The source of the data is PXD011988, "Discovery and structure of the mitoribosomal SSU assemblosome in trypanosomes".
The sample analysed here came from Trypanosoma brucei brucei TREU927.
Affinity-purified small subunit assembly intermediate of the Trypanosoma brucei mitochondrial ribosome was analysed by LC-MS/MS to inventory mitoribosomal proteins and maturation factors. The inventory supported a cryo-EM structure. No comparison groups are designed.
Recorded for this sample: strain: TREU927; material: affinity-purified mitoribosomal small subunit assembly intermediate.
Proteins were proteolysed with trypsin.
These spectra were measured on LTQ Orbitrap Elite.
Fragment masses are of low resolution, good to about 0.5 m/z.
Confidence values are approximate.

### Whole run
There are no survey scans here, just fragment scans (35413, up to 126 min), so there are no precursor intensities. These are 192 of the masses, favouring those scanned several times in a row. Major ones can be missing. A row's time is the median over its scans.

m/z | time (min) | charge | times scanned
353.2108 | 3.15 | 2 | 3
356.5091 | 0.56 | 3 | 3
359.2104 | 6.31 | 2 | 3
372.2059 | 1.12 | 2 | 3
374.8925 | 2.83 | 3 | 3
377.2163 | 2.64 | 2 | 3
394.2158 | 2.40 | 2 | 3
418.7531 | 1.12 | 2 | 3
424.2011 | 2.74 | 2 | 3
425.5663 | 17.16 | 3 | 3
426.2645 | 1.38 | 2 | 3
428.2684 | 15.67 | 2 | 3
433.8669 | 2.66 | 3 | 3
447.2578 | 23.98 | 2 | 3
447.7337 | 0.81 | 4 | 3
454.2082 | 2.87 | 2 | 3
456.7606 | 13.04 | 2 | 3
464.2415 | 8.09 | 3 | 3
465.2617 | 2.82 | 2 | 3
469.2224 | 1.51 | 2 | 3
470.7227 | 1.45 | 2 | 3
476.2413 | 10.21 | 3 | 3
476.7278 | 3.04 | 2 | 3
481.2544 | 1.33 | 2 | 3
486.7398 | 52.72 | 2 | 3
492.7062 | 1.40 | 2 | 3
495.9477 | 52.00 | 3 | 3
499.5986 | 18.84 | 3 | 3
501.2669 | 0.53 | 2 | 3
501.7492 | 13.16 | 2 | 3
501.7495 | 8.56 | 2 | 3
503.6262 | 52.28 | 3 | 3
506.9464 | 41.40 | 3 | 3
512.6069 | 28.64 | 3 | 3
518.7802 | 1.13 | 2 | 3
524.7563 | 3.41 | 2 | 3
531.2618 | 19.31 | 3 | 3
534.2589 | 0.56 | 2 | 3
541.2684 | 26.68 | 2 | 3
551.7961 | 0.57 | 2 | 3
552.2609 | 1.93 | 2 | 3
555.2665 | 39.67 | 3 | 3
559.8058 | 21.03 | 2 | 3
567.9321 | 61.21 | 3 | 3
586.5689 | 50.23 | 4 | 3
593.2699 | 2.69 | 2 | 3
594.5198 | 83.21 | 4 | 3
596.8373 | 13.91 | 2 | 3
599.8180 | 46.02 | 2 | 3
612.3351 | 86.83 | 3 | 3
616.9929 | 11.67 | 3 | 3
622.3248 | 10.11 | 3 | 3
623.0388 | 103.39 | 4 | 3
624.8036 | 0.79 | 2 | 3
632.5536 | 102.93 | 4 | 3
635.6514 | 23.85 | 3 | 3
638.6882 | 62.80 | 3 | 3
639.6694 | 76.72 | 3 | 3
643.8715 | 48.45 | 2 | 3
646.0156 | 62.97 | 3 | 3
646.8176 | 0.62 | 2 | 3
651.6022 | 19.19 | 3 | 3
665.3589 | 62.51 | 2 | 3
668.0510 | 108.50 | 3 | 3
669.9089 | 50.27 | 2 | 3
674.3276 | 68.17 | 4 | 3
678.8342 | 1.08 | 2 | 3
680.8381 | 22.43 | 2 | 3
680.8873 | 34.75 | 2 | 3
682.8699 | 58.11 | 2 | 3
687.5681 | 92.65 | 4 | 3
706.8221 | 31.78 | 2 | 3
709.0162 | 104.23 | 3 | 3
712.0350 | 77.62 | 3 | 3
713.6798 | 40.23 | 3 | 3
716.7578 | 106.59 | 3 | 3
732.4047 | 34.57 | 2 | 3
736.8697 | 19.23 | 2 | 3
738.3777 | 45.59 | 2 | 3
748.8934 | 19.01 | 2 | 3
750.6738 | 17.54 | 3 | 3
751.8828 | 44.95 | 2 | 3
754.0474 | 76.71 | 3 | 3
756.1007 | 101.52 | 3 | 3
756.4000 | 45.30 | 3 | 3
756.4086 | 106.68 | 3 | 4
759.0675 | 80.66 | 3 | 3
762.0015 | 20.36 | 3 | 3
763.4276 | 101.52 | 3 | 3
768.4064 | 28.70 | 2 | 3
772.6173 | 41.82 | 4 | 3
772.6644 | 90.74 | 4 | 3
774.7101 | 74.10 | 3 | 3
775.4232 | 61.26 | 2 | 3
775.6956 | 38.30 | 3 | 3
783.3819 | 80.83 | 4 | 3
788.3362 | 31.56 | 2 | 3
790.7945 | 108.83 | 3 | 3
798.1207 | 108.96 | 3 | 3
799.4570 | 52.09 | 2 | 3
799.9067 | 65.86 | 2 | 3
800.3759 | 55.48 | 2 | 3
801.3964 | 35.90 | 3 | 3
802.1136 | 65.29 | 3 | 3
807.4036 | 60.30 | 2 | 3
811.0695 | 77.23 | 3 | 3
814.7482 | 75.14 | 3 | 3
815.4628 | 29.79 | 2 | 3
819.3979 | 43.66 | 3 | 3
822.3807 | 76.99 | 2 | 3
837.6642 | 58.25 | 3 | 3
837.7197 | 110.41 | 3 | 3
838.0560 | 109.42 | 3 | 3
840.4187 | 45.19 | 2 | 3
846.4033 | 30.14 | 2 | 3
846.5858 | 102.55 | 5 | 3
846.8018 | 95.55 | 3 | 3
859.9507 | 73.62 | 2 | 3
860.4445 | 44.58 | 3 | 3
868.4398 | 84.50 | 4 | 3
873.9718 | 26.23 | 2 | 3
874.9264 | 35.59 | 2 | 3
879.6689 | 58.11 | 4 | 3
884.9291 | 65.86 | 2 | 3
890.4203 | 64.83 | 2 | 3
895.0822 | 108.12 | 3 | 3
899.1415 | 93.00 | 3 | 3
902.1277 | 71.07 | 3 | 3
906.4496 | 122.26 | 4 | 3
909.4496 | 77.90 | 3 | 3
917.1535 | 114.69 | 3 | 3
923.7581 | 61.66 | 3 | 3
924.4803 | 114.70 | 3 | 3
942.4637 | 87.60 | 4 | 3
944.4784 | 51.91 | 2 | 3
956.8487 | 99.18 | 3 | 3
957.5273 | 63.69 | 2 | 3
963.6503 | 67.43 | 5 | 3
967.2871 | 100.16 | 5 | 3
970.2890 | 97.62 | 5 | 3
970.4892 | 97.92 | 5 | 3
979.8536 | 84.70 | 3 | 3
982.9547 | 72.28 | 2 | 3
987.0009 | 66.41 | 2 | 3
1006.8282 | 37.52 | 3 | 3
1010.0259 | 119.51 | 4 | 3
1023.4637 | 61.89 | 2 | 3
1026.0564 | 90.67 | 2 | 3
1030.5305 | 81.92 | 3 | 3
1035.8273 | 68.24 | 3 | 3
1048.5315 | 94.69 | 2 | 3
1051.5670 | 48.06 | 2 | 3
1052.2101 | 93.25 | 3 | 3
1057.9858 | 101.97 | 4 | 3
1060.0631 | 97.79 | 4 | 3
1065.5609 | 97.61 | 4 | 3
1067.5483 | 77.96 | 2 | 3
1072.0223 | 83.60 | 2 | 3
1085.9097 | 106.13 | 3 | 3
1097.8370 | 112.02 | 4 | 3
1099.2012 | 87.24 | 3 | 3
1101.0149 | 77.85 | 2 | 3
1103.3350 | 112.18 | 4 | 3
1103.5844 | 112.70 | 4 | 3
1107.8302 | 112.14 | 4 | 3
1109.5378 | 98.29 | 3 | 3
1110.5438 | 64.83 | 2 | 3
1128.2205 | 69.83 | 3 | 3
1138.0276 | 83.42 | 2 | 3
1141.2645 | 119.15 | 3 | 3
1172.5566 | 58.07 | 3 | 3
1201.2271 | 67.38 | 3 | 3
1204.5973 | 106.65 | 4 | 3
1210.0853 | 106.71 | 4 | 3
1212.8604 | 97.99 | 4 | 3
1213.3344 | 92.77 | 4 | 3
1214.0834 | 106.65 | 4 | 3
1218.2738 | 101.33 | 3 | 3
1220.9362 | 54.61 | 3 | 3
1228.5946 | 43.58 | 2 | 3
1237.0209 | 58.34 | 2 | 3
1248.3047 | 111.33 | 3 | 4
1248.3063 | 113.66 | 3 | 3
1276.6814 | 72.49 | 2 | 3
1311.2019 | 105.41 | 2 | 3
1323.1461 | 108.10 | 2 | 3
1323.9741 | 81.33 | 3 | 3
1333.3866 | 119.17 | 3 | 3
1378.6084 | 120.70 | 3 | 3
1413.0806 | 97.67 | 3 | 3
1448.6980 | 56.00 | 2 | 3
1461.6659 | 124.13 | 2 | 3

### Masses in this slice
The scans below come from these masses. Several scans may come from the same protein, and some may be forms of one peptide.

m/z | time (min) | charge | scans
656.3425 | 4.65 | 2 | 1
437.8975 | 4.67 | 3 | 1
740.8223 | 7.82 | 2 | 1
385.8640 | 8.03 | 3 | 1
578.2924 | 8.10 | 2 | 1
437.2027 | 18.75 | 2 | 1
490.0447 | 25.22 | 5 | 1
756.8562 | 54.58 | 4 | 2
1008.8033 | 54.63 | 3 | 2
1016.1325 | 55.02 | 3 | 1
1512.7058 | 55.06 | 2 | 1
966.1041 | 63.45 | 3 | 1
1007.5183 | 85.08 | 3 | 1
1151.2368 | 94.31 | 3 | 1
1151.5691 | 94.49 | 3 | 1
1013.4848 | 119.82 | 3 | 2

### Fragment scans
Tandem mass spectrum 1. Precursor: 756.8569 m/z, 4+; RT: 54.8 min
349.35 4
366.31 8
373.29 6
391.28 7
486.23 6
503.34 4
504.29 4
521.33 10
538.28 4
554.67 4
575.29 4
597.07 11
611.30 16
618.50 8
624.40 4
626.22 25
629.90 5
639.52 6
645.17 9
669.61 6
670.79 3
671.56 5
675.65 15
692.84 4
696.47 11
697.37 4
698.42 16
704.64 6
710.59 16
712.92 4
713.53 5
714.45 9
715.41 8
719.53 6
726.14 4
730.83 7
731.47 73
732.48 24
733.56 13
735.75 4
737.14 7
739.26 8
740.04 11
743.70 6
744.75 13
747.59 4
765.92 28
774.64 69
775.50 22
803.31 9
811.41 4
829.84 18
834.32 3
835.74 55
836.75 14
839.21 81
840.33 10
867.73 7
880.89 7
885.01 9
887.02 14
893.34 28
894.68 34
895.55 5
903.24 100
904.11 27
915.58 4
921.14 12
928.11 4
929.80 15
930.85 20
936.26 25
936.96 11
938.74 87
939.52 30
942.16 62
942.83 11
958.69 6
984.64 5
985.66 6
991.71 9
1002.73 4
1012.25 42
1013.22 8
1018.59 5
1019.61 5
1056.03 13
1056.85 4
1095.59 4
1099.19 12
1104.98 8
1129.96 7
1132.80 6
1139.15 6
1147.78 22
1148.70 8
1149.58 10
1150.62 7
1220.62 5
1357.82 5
Annotated peaks: 774.64 y12(2+), 839.21 y13(2+), 903.24 y14(2+), 938.74 y15(2+), 626.22 y15(3+), 1012.25 y16(2+), 1099.19 y18(2+), 1147.78 y19(2+), 803.31 y20(3+), 835.74 y21(3+), 942.16 y24(3+), 349.35 b3, 521.33 b5, 731.47 b7, 915.58 b9, 1149.58 b11, 1220.62 b12, 942.83 b17(2+), 811.41 b8-NH3, 732.48 b7 13C, 1150.62 b11 13C
Ranking: {"SNFGDPLPSSFAQEPYFEEEIEAHRK": "secure, 99%"}

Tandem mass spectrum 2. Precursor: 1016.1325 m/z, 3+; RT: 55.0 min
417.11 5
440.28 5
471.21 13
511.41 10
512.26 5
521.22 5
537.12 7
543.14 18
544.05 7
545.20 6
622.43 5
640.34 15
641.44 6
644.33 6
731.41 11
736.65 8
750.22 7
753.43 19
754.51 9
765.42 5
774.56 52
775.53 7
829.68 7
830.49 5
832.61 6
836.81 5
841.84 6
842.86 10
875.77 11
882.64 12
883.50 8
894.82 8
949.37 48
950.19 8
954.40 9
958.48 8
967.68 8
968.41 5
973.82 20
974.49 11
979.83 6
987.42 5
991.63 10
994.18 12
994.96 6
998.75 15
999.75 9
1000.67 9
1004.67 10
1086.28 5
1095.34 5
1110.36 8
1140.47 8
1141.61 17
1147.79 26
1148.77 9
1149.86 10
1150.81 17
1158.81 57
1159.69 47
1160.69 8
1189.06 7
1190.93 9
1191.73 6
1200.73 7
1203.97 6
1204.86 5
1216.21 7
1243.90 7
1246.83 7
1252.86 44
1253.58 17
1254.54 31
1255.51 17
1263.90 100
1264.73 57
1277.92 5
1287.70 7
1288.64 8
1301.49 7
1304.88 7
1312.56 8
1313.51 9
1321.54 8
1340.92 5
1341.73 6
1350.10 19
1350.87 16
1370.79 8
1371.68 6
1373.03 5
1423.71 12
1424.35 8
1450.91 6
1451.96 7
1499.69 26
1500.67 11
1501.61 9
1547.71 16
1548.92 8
Against scan 1, the neutral mass is about 21.98 Da heavier. Shared peaks include that scan's b5, b7 and y12(2+). Shifted by that mass, divided by the ion's charge: that scan's y19(2+) to 1158.81, y21(3+) to 842.86.
Annotated peaks: 440.28 y3, 511.41 y4, 640.34 y5, 753.43 y6, 882.64 y7, 1140.47 y9, 1287.70 y10, 644.33 y10(2+), 1547.71 y12, 774.56 y12(2+), 1158.81 y19(2+), 1263.90 y21(2+), 842.86 y21(3+), 1321.54 y22(2+), 1350.10 y23(2+), 521.22 b5, 731.41 b7, 1499.69 b14, 954.40 b17(2+), 1147.79 b20(2+), 1203.97 b21(2+), 967.68 b25(3+), 1254.54 y21-H2O(2+), 974.49 a10, 949.37 y15(2+) or y24(3+), 641.44 y5 13C, 754.51 y6 13C, 883.50 y7 13C, 1500.67 b14 13C
Ranking: {"SNFGDPLPSSFAQEPYFEEEIEAHRK with a sodium ion in place of a proton (+21.982 Da) (unlocalised)": "probable, 90%"}

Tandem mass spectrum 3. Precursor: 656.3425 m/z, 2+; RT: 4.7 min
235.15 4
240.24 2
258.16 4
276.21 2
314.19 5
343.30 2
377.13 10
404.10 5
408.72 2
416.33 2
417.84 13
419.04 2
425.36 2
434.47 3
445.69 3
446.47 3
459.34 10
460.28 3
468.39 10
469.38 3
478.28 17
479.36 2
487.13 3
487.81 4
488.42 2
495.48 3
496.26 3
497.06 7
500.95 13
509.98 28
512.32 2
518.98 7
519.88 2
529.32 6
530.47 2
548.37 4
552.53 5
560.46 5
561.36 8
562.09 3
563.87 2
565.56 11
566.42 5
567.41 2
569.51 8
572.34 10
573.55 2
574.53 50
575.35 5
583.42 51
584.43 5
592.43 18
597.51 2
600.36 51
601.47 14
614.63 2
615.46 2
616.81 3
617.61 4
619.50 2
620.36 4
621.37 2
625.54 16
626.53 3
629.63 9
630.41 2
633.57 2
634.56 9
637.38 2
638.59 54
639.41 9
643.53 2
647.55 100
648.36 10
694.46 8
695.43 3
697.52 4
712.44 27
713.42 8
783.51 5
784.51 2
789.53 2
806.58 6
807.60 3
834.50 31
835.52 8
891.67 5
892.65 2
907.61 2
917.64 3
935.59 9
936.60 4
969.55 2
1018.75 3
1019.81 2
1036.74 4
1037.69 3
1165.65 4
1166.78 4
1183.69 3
Annotated peaks: 276.21 y2, 377.13 y3, 478.28 y4, 712.44 y6, 783.51 y7, 343.30 b3, 529.32 b4, 600.36 b5, 697.52 b6, 834.50 b7, 417.84 b7(2+), 935.59 b8, 468.39 b8(2+), 1165.65 b10, 258.16 y2-H2O, 694.46 y6-H2O, 569.51 y10-H2O(2+), 512.32 b4-NH3, 574.53 b10-H2O(2+), 572.34 a5, 583.42 b10(2+) or b5-NH3, 647.55 parent-H2O(2+), 479.36 y4 13C, 530.47 b4 13C, 601.47 b5 13C, 713.42 y6 13C, 784.51 y7 13C, 835.52 b7 13C, 936.60 b8 13C, 1166.78 b10 13C
Ranking: {"RVSWAPHTTEK": "secure, 99%"}

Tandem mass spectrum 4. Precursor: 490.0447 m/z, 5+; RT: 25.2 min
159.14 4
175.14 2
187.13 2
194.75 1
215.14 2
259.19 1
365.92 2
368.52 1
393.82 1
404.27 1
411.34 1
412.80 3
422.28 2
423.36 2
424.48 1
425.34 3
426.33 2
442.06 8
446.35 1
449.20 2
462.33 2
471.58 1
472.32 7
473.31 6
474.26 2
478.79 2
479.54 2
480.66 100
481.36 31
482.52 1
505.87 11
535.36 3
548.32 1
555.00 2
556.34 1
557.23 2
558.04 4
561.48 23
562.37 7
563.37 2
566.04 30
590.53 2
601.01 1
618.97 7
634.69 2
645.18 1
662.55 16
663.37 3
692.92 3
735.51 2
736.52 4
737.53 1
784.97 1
Annotated peaks: none made
Ranking: no reliable match

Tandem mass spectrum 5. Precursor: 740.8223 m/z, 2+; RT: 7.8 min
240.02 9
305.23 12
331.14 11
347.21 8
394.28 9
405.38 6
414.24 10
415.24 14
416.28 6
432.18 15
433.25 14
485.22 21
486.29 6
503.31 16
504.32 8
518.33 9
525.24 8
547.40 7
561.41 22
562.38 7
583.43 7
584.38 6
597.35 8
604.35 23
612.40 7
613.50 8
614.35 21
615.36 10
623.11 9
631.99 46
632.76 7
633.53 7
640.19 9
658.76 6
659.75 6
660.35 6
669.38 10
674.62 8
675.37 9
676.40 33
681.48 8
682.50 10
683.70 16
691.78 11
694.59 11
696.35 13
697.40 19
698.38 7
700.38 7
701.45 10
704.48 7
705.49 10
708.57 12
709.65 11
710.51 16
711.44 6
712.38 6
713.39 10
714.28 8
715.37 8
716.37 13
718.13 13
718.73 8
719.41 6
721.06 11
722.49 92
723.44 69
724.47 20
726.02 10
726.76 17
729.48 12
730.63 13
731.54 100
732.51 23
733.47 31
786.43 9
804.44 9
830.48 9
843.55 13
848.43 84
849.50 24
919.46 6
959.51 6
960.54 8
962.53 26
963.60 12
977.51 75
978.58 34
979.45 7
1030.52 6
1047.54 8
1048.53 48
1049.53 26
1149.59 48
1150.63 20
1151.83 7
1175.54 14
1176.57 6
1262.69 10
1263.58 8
Annotated peaks: 504.32 y5, 848.43 y8, 919.46 y9, 1048.53 y10, 977.51 b9, 614.35 y6-H2O, 830.48 y8-H2O, 716.37 b7-H2O, 959.51 b9-H2O, 415.24 b4-H2O or y4-H2O, 433.25 b4 or y4, 731.54 parent-H2O(2+), 615.36 y6-H2O 13C, 849.50 y8 13C, 978.58 b9 13C, 1049.53 y10 13C
Ranking: {"DTSEEATDKANGSR": "favoured, 75%"}

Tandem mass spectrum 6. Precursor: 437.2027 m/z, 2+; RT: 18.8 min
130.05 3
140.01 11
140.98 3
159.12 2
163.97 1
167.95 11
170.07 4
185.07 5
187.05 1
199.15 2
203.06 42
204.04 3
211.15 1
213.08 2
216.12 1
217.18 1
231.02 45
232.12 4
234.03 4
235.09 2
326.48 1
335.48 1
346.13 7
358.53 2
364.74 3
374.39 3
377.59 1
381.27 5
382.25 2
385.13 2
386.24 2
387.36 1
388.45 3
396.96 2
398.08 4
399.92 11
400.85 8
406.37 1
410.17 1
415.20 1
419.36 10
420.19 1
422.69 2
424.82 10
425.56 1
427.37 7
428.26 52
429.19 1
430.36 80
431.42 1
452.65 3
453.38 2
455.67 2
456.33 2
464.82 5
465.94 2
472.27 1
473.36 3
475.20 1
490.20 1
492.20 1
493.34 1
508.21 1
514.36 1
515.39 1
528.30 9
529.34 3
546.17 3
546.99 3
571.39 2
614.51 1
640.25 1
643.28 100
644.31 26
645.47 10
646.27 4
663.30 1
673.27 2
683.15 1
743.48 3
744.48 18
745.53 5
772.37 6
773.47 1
Annotated peaks: 234.03 y2, 381.27 y3, 528.30 y4, 643.28 y5, 772.37 y6, 231.02 b2, 346.13 b3, 130.05 y1-NH3, 213.08 b2-H2O, 203.06 a2, 428.26 parent-H2O(2+), 529.34 y4 13C, 644.31 y5 13C, 773.47 y6 13C
Ranking: {"TEDFFSK": "probable, 95%"}

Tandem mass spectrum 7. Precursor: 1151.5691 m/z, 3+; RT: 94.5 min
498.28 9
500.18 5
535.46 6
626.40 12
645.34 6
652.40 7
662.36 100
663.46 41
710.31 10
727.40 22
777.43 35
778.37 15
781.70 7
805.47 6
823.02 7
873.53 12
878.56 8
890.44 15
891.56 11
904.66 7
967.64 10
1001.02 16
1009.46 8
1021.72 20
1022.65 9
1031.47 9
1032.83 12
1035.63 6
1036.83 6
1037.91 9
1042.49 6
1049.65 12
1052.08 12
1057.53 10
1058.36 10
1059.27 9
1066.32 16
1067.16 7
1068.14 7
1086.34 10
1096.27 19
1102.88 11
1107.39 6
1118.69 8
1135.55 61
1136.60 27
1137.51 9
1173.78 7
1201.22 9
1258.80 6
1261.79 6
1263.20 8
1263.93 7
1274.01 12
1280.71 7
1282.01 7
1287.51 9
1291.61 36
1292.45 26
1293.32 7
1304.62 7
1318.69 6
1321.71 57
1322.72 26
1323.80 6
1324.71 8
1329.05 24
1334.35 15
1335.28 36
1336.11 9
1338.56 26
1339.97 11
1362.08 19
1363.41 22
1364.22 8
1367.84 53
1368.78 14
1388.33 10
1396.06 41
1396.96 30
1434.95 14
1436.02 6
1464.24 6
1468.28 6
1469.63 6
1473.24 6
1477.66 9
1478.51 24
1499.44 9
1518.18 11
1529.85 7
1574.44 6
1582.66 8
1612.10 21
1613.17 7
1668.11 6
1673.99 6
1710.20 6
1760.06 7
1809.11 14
Annotated peaks: 662.36 y6, 777.43 y7, 890.44 y8, 1135.55 y10, 1321.71 y11, 823.02 y14(2+), 1068.14 y18(2+), 1477.66 y26(2+), 727.40 b7, 1261.79 b12, 1318.69 b13, 1396.06 b25(2+), 1518.18 b27(2+), 645.34 y6-NH3, 1304.62 y11-NH3, 1529.85 y13-H2O, 1201.22 y21-H2O(2+), 710.31 b7-NH3, 1001.02 b19-H2O(2+), 663.46 y6 13C, 778.37 y7 13C, 891.56 y8 13C, 1136.60 y10 13C, 1322.72 y11 13C
Ranking: {"TKPGDPMPPINLGPYDN(deam)PLLWNMLDPFGADR": "uncertain, 55%", "TKPGDPMPPINLGPYDNPLLWNMLDPFGADR with an M+1 precursor": "outside chance, 30%"}

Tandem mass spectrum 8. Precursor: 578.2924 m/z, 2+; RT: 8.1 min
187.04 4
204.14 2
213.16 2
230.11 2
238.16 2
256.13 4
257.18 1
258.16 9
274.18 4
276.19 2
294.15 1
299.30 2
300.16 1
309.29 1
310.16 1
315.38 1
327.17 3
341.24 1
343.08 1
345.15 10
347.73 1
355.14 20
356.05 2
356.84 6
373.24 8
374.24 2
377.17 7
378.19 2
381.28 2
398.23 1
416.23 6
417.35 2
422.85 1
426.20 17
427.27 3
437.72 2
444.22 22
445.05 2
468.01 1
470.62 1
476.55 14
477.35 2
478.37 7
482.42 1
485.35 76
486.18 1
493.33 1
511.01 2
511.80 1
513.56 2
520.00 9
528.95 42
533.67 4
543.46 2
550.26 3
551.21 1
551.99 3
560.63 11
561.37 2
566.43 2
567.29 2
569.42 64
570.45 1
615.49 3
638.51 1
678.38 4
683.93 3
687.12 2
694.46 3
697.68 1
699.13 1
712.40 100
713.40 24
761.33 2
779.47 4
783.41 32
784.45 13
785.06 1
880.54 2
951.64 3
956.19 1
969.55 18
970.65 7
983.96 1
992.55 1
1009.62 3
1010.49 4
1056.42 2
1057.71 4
Against scan 3, this peptide measures about 156.10 Da lighter. Recurring here: scan 3's y2, y3, y4, y6 and y7. Shifted by that mass: that scan's b3 to 187.04 (b2 here), b4 to 373.24 (b3 here), b5 to 444.22 (b4 here), b7 to 678.38 (b6 here), b8 to 779.47 (b7 here).
Annotated peaks: 276.19 y2, 377.17 y3, 478.37 y4, 615.49 y5, 712.40 y6, 356.84 y6(2+), 783.41 y7, 969.55 y8, 485.35 y8(2+), 528.95 y9(2+), 187.04 b2, 373.24 b3, 444.22 b4, 678.38 b6, 779.47 b7, 1009.62 b9, 258.16 y2-H2O, 694.46 y6-H2O, 951.64 y8-H2O, 476.55 y8-H2O(2+), 520.00 y9-H2O(2+), 355.14 b3-H2O, 426.20 b4-H2O, 761.33 b7-H2O, 345.15 a3, 416.23 a4, 569.42 parent-H2O(2+), 356.05 b3-H2O 13C, 374.24 b3 13C, 378.19 y3 13C, 445.05 b4 13C, 713.40 y6 13C, 784.45 y7 13C, 970.65 y8 13C
Ranking: {"VSWAPHTTEK": "secure, 99%"}

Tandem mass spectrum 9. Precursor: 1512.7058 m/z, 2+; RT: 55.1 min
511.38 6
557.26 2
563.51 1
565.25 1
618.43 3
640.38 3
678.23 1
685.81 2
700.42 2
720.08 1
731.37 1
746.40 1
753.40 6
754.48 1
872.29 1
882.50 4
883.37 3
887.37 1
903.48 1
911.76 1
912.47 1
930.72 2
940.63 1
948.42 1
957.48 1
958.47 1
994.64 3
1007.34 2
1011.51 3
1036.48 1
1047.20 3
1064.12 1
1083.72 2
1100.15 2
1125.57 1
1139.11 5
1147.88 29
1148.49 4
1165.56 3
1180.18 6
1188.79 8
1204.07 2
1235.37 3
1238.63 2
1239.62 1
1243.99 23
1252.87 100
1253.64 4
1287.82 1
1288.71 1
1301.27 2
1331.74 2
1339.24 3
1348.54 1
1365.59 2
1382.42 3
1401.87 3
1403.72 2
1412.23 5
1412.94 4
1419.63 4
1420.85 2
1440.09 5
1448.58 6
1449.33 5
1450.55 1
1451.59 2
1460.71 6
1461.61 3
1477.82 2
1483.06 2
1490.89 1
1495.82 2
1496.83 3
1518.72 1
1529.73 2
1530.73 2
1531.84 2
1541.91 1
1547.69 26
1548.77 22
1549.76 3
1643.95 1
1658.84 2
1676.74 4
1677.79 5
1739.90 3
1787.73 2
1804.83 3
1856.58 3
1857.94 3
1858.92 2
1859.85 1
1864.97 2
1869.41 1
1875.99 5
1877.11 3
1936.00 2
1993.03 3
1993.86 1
Against scan 2, this peptide measures about 21.98 Da lighter. The peaks in common include that scan's y4, y5, y6, y7 and y12. Moved by the same mass, divided by the ion's charge: scan 2's y19(2+) to 1147.88, y21(2+) to 1252.87.
Annotated peaks: 511.38 y4, 640.38 y5, 753.40 y6, 882.50 y7, 1011.51 y8, 1547.69 y12, 1676.74 y13, 1804.83 y14, 1875.99 y15, 1147.88 y19(2+), 1252.87 y21(2+), 1412.23 y24(2+), 1529.73 y12-H2O, 1530.73 y12-NH3, 1857.94 y15-H2O, 1243.99 y21-H2O(2+) or y21-NH3(2+), 754.48 y6 13C, 883.37 y7 13C, 1531.84 y12-NH3 13C, 1548.77 y12 13C, 1877.11 y15 13C
Ranking: {"SNFGDPLPSSFAQEPYFEEEIEAHRK": "secure, 99%"}

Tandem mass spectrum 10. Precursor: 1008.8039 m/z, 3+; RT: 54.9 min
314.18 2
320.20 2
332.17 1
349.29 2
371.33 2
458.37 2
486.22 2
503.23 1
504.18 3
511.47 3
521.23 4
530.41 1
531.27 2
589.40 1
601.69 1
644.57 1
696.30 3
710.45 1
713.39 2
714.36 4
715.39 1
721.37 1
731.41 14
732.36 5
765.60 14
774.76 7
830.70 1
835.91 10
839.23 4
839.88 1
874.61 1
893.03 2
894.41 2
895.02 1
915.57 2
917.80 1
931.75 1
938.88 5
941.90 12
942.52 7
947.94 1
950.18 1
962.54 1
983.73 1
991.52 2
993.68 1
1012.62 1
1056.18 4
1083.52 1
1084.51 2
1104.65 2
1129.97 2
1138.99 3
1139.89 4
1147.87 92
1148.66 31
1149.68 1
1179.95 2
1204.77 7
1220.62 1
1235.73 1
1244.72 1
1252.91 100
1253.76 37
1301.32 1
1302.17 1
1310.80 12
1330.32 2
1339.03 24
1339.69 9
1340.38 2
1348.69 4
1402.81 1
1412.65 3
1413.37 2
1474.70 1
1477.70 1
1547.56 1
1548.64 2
The same neutral mass as scan 9, at another charge and at about the same time. Shared peaks include that scan's y4, y19(2+), y21(2+) and y24(2+).
Annotated peaks: 511.47 y4, 774.76 y12(2+), 839.23 y13(2+), 938.88 y15(2+), 1147.87 y19(2+), 765.60 y19(3+), 1252.91 y21(2+), 1339.03 y23(2+), 893.03 y23(3+), 1412.65 y24(2+), 941.90 y24(3+), 349.29 b3, 521.23 b5, 731.41 b7, 1348.69 b13, 504.18 b5-NH3, 713.39 b7-H2O, 714.36 b7-NH3, 715.39 b7-NH3 13C, 732.36 b7 13C
Ranking: {"SNFGDPLPSSFAQEPYFEEEIEAHRK": "probable, 90%"}

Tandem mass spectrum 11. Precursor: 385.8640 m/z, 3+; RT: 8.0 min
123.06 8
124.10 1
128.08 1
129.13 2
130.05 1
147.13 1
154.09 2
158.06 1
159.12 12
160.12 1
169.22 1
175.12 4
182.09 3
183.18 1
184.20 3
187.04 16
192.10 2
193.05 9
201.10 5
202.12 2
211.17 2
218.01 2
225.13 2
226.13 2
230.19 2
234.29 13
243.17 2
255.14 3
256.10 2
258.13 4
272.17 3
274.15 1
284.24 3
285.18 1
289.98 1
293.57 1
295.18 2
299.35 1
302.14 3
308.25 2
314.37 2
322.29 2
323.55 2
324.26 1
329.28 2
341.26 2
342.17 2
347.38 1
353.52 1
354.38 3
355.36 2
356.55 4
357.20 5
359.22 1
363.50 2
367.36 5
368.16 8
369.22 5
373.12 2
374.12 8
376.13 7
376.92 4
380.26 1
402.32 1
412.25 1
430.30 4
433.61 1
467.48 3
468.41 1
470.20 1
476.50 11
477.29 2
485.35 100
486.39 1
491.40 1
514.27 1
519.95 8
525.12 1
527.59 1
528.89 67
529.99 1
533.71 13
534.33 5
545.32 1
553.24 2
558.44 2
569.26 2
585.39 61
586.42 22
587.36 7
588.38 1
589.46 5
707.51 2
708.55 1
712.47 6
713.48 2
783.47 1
Same neutral mass as scan 8, at another charge and at about the same time. Recurring here: that scan's b2, y6, y8(2+) and y9(2+).
Annotated peaks: 712.47 y6, 485.35 y8(2+), 528.89 y9(2+), 187.04 b2, 258.13 y2-H2O, 476.50 y8-H2O(2+) or y8-NH3(2+), 159.12 imm. W, 713.48 y6 13C
Ranking: {"VSWAPHTTEK": "secure, 99%"}

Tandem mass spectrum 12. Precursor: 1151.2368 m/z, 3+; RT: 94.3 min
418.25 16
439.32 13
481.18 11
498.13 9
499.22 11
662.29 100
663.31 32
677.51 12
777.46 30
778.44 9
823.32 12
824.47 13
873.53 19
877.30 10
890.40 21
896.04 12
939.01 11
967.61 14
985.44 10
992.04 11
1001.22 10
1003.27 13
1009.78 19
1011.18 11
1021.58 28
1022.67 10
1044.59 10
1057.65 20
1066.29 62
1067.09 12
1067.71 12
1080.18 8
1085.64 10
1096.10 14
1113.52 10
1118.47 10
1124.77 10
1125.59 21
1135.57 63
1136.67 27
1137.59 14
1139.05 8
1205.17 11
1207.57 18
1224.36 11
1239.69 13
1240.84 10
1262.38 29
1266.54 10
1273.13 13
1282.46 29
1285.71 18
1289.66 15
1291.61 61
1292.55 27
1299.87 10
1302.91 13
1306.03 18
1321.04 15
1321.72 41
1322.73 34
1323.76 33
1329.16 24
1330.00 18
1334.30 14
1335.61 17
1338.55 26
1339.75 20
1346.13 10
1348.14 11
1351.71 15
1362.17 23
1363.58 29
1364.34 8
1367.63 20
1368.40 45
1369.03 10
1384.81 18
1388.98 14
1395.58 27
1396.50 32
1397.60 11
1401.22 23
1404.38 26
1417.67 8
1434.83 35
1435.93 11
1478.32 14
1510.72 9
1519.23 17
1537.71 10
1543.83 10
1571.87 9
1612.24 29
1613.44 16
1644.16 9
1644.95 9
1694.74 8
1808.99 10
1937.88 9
Annotated peaks: 418.25 y4, 662.29 y6, 777.46 y7, 890.40 y8, 1021.58 y9, 1135.57 y10, 1321.72 y11, 1434.83 y12, 1644.95 y14, 1067.71 y18(2+), 1096.10 y19(2+), 1266.54 y22(2+), 1363.58 y24(2+), 824.47 b8, 1009.78 b19(2+), 1066.29 b20(2+), 1338.55 b24(2+), 873.53 y8-NH3, 663.31 y6 13C, 778.44 y7 13C, 1022.67 y9 13C, 1136.67 y10 13C, 1322.73 y11 13C, 1435.93 y12 13C
Ranking: {"TKPGDPMPPINLGPYDNPLLWNMLDPFGADR": "secure, 99%"}

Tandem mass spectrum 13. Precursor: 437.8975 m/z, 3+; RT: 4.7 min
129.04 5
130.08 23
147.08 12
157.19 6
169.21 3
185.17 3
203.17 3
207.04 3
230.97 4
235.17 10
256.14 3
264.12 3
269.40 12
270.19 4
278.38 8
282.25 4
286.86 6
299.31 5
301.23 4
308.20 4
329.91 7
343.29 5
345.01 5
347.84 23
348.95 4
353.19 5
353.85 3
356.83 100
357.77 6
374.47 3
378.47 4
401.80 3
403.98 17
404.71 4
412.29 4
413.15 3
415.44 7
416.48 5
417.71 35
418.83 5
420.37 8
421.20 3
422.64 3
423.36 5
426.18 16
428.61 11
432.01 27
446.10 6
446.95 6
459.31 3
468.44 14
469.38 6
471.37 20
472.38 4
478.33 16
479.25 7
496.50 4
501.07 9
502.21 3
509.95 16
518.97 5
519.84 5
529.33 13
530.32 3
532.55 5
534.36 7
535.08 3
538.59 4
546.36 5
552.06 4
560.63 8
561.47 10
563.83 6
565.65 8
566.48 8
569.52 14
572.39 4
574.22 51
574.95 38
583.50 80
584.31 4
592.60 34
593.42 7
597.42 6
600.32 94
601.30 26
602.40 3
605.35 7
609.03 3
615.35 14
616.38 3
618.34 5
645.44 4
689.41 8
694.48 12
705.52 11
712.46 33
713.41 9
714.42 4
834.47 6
The same neutral mass as scan 3, at another charge and at about the same time. Recurring here: scan 3's b3, b4, b5, b7, b7(2+), b8(2+), y4 and y6.
Annotated peaks: 147.08 y1, 478.33 y4, 615.35 y5, 308.20 y5(2+), 712.46 y6, 356.83 y6(2+), 343.29 b3, 529.33 b4, 600.32 b5, 834.47 b7, 417.71 b7(2+), 468.44 b8(2+), 583.50 b10(2+), 130.08 y1-NH3, 347.84 y6-H2O(2+), 569.52 y10-H2O(2+), 509.95 b9-H2O(2+), 574.22 b10-H2O(2+), 432.01 parent-H2O(3+), 479.25 y4 13C, 530.32 b4 13C, 601.30 b5 13C, 616.38 y5 13C, 713.41 y6 13C
Ranking: {"RVSWAPHTTEK": "secure, 99%"}

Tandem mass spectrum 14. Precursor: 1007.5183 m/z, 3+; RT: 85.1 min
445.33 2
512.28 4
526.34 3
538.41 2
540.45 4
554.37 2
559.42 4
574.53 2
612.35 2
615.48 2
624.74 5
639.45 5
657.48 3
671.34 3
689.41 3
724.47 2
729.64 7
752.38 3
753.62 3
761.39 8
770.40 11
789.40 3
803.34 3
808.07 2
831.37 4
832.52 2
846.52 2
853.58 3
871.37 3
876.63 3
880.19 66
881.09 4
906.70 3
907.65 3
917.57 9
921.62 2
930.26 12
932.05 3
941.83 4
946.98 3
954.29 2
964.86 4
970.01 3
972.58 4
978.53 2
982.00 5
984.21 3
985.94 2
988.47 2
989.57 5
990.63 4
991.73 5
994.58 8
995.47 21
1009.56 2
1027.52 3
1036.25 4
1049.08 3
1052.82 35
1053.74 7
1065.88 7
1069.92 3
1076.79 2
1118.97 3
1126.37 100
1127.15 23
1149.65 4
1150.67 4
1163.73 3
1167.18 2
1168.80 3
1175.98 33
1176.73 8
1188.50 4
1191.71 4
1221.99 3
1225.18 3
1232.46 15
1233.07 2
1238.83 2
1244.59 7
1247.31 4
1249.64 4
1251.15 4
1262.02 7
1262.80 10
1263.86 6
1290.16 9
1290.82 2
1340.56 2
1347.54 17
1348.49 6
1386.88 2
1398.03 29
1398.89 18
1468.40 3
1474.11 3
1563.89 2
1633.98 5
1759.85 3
Annotated peaks: 906.70 y7, 880.19 y15(2+), 995.47 y17(2+), 1052.82 y18(2+), 1126.37 y19(2+), 1175.98 y20(2+), 1232.46 y21(2+), 1347.54 y23(2+), 1398.03 y24(2+), 671.34 b6, 770.40 b7, 917.57 b8, 1163.73 b10, 1262.80 b11, 1563.89 b14, 1263.86 b11 13C
Ranking: {"LITDDLVFDMVPGFPLPEDKRPETLY": "secure, 99%"}

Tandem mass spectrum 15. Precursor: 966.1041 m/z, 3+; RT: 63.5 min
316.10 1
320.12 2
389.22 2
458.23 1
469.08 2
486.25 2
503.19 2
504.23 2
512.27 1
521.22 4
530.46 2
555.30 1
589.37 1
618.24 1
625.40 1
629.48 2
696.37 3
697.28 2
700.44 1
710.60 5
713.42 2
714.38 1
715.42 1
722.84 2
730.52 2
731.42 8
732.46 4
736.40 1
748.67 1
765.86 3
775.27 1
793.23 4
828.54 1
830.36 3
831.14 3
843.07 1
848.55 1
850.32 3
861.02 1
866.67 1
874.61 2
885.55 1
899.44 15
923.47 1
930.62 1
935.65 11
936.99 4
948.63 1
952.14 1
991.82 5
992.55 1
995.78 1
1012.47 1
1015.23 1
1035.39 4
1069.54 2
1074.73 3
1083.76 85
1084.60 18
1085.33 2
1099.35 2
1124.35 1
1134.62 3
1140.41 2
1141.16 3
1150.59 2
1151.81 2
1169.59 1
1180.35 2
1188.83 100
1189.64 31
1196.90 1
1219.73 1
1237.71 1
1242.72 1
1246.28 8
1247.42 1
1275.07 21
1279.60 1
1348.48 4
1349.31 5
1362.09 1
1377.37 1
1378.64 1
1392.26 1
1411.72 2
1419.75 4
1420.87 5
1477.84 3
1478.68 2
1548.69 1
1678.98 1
Compared with scan 10, this peptide measures about 128.10 Da lighter. The peaks in common include that scan's b5 and b7. Moved by the same mass, divided by the ion's charge: scan 10's y12(2+) to 710.60 (y11(2+) here), y15(2+) to 874.61 (y14(2+) here), y19(2+) to 1083.76 (y18(2+) here), y19(3+) to 722.84 (y18(3+) here), y21(2+) to 1188.83 (y20(2+) here).
Annotated peaks: 1419.75 y11, 710.60 y11(2+), 874.61 y14(2+), 991.82 y16(2+), 1035.39 y17(2+), 1083.76 y18(2+), 722.84 y18(3+), 1188.83 y20(2+), 1246.28 y21(2+), 1275.07 y22(2+), 850.32 y22(3+), 899.44 y23(3+), 521.22 b5, 731.42 b7, 1477.84 b14, 765.86 y12-H2O(2+), 1074.73 y18-H2O(2+), 389.22 b4-NH3, 503.19 b5-H2O, 732.46 b7 13C, 1478.68 b14 13C
Ranking: {"SNFGDPLPSSFAQEPYFEEEIEAHR": "secure, 99%"}

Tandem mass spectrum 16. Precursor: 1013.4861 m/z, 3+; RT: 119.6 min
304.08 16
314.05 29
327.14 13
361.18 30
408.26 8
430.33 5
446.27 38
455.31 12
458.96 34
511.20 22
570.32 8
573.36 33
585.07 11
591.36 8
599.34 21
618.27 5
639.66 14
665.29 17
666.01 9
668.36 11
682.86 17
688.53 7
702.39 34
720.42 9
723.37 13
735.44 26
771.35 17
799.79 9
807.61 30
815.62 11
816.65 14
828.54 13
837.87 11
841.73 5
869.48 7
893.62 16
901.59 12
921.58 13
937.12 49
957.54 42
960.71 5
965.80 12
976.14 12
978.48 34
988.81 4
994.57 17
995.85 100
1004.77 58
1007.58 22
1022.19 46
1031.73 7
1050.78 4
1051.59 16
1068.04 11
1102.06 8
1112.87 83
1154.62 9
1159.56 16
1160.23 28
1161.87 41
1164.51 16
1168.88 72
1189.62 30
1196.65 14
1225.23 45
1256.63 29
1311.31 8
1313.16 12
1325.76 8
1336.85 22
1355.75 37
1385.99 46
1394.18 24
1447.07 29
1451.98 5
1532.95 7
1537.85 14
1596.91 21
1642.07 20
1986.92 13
Annotated peaks: none made
Ranking: no confident match

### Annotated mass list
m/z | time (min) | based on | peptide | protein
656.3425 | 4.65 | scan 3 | RVSWAPHTTEK | Uncharacterized protein (Q388M2)
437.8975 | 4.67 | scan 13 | RVSWAPHTTEK | Uncharacterized protein (Q388M2)
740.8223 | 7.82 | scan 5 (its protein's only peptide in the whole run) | DTSEEATDKANGSR (uncertain) | Uncharacterized protein (Q384Y6), if the peptide is right (rests on one peptide)
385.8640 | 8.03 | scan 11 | VSWAPHTTEK | Uncharacterized protein (Q388M2)
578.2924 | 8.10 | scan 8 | VSWAPHTTEK | Uncharacterized protein (Q388M2)
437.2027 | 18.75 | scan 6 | TEDFFSK | Uncharacterized protein (Q388M2)
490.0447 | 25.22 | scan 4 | unknown | -
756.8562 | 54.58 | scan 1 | SNFGDPLPSSFAQEPYFEEEIEAHRK | Uncharacterized protein (Q388M2)
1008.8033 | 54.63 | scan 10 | SNFGDPLPSSFAQEPYFEEEIEAHRK | Uncharacterized protein (Q388M2)
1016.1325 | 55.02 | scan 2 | SNFGDPLPSSFAQEPYFEEEIEAHRK + a sodium ion in place of a proton (+21.982 Da) (site open) | Uncharacterized protein (Q388M2)
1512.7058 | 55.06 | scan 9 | SNFGDPLPSSFAQEPYFEEEIEAHRK | Uncharacterized protein (Q388M2)
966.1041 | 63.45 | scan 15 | SNFGDPLPSSFAQEPYFEEEIEAHR | Uncharacterized protein (Q388M2)
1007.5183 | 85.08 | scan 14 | LITDDLVFDMVPGFPLPEDKRPETLY | NADH dehydrogenase [ubiquinone] 1 beta subcomplex subunit 7 (Q38DM7)
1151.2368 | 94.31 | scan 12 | TKPGDPMPPINLGPYDNPLLWNMLDPFGADR | NADH dehydrogenase [ubiquinone] 1 beta subcomplex subunit 7 (Q38DM7)
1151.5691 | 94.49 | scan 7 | TKPGDPMPPINLGPYDN(deam)PLLWNMLDPFGADR (uncertain) | NADH dehydrogenase [ubiquinone] 1 beta subcomplex subunit 7 (Q38DM7)
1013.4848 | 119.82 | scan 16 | unknown | -

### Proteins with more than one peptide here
- Scans 1, 2, 3, 6, 8, 9, 10, 11, 13 and 15: 5 peptides of Uncharacterized protein (Tb10.61.3155, Q388M2). These scans cover residues 31-37, 45-55 and 66-91 of its 113 residues.
- Scans 7, 12 and 14: 2 peptides of NADH dehydrogenase [ubiquinone] 1 beta subcomplex subunit 7 (Tb09.211.2780, Q38DM7). These scans cover residues 11-41 and 201-226 of its 226 residues.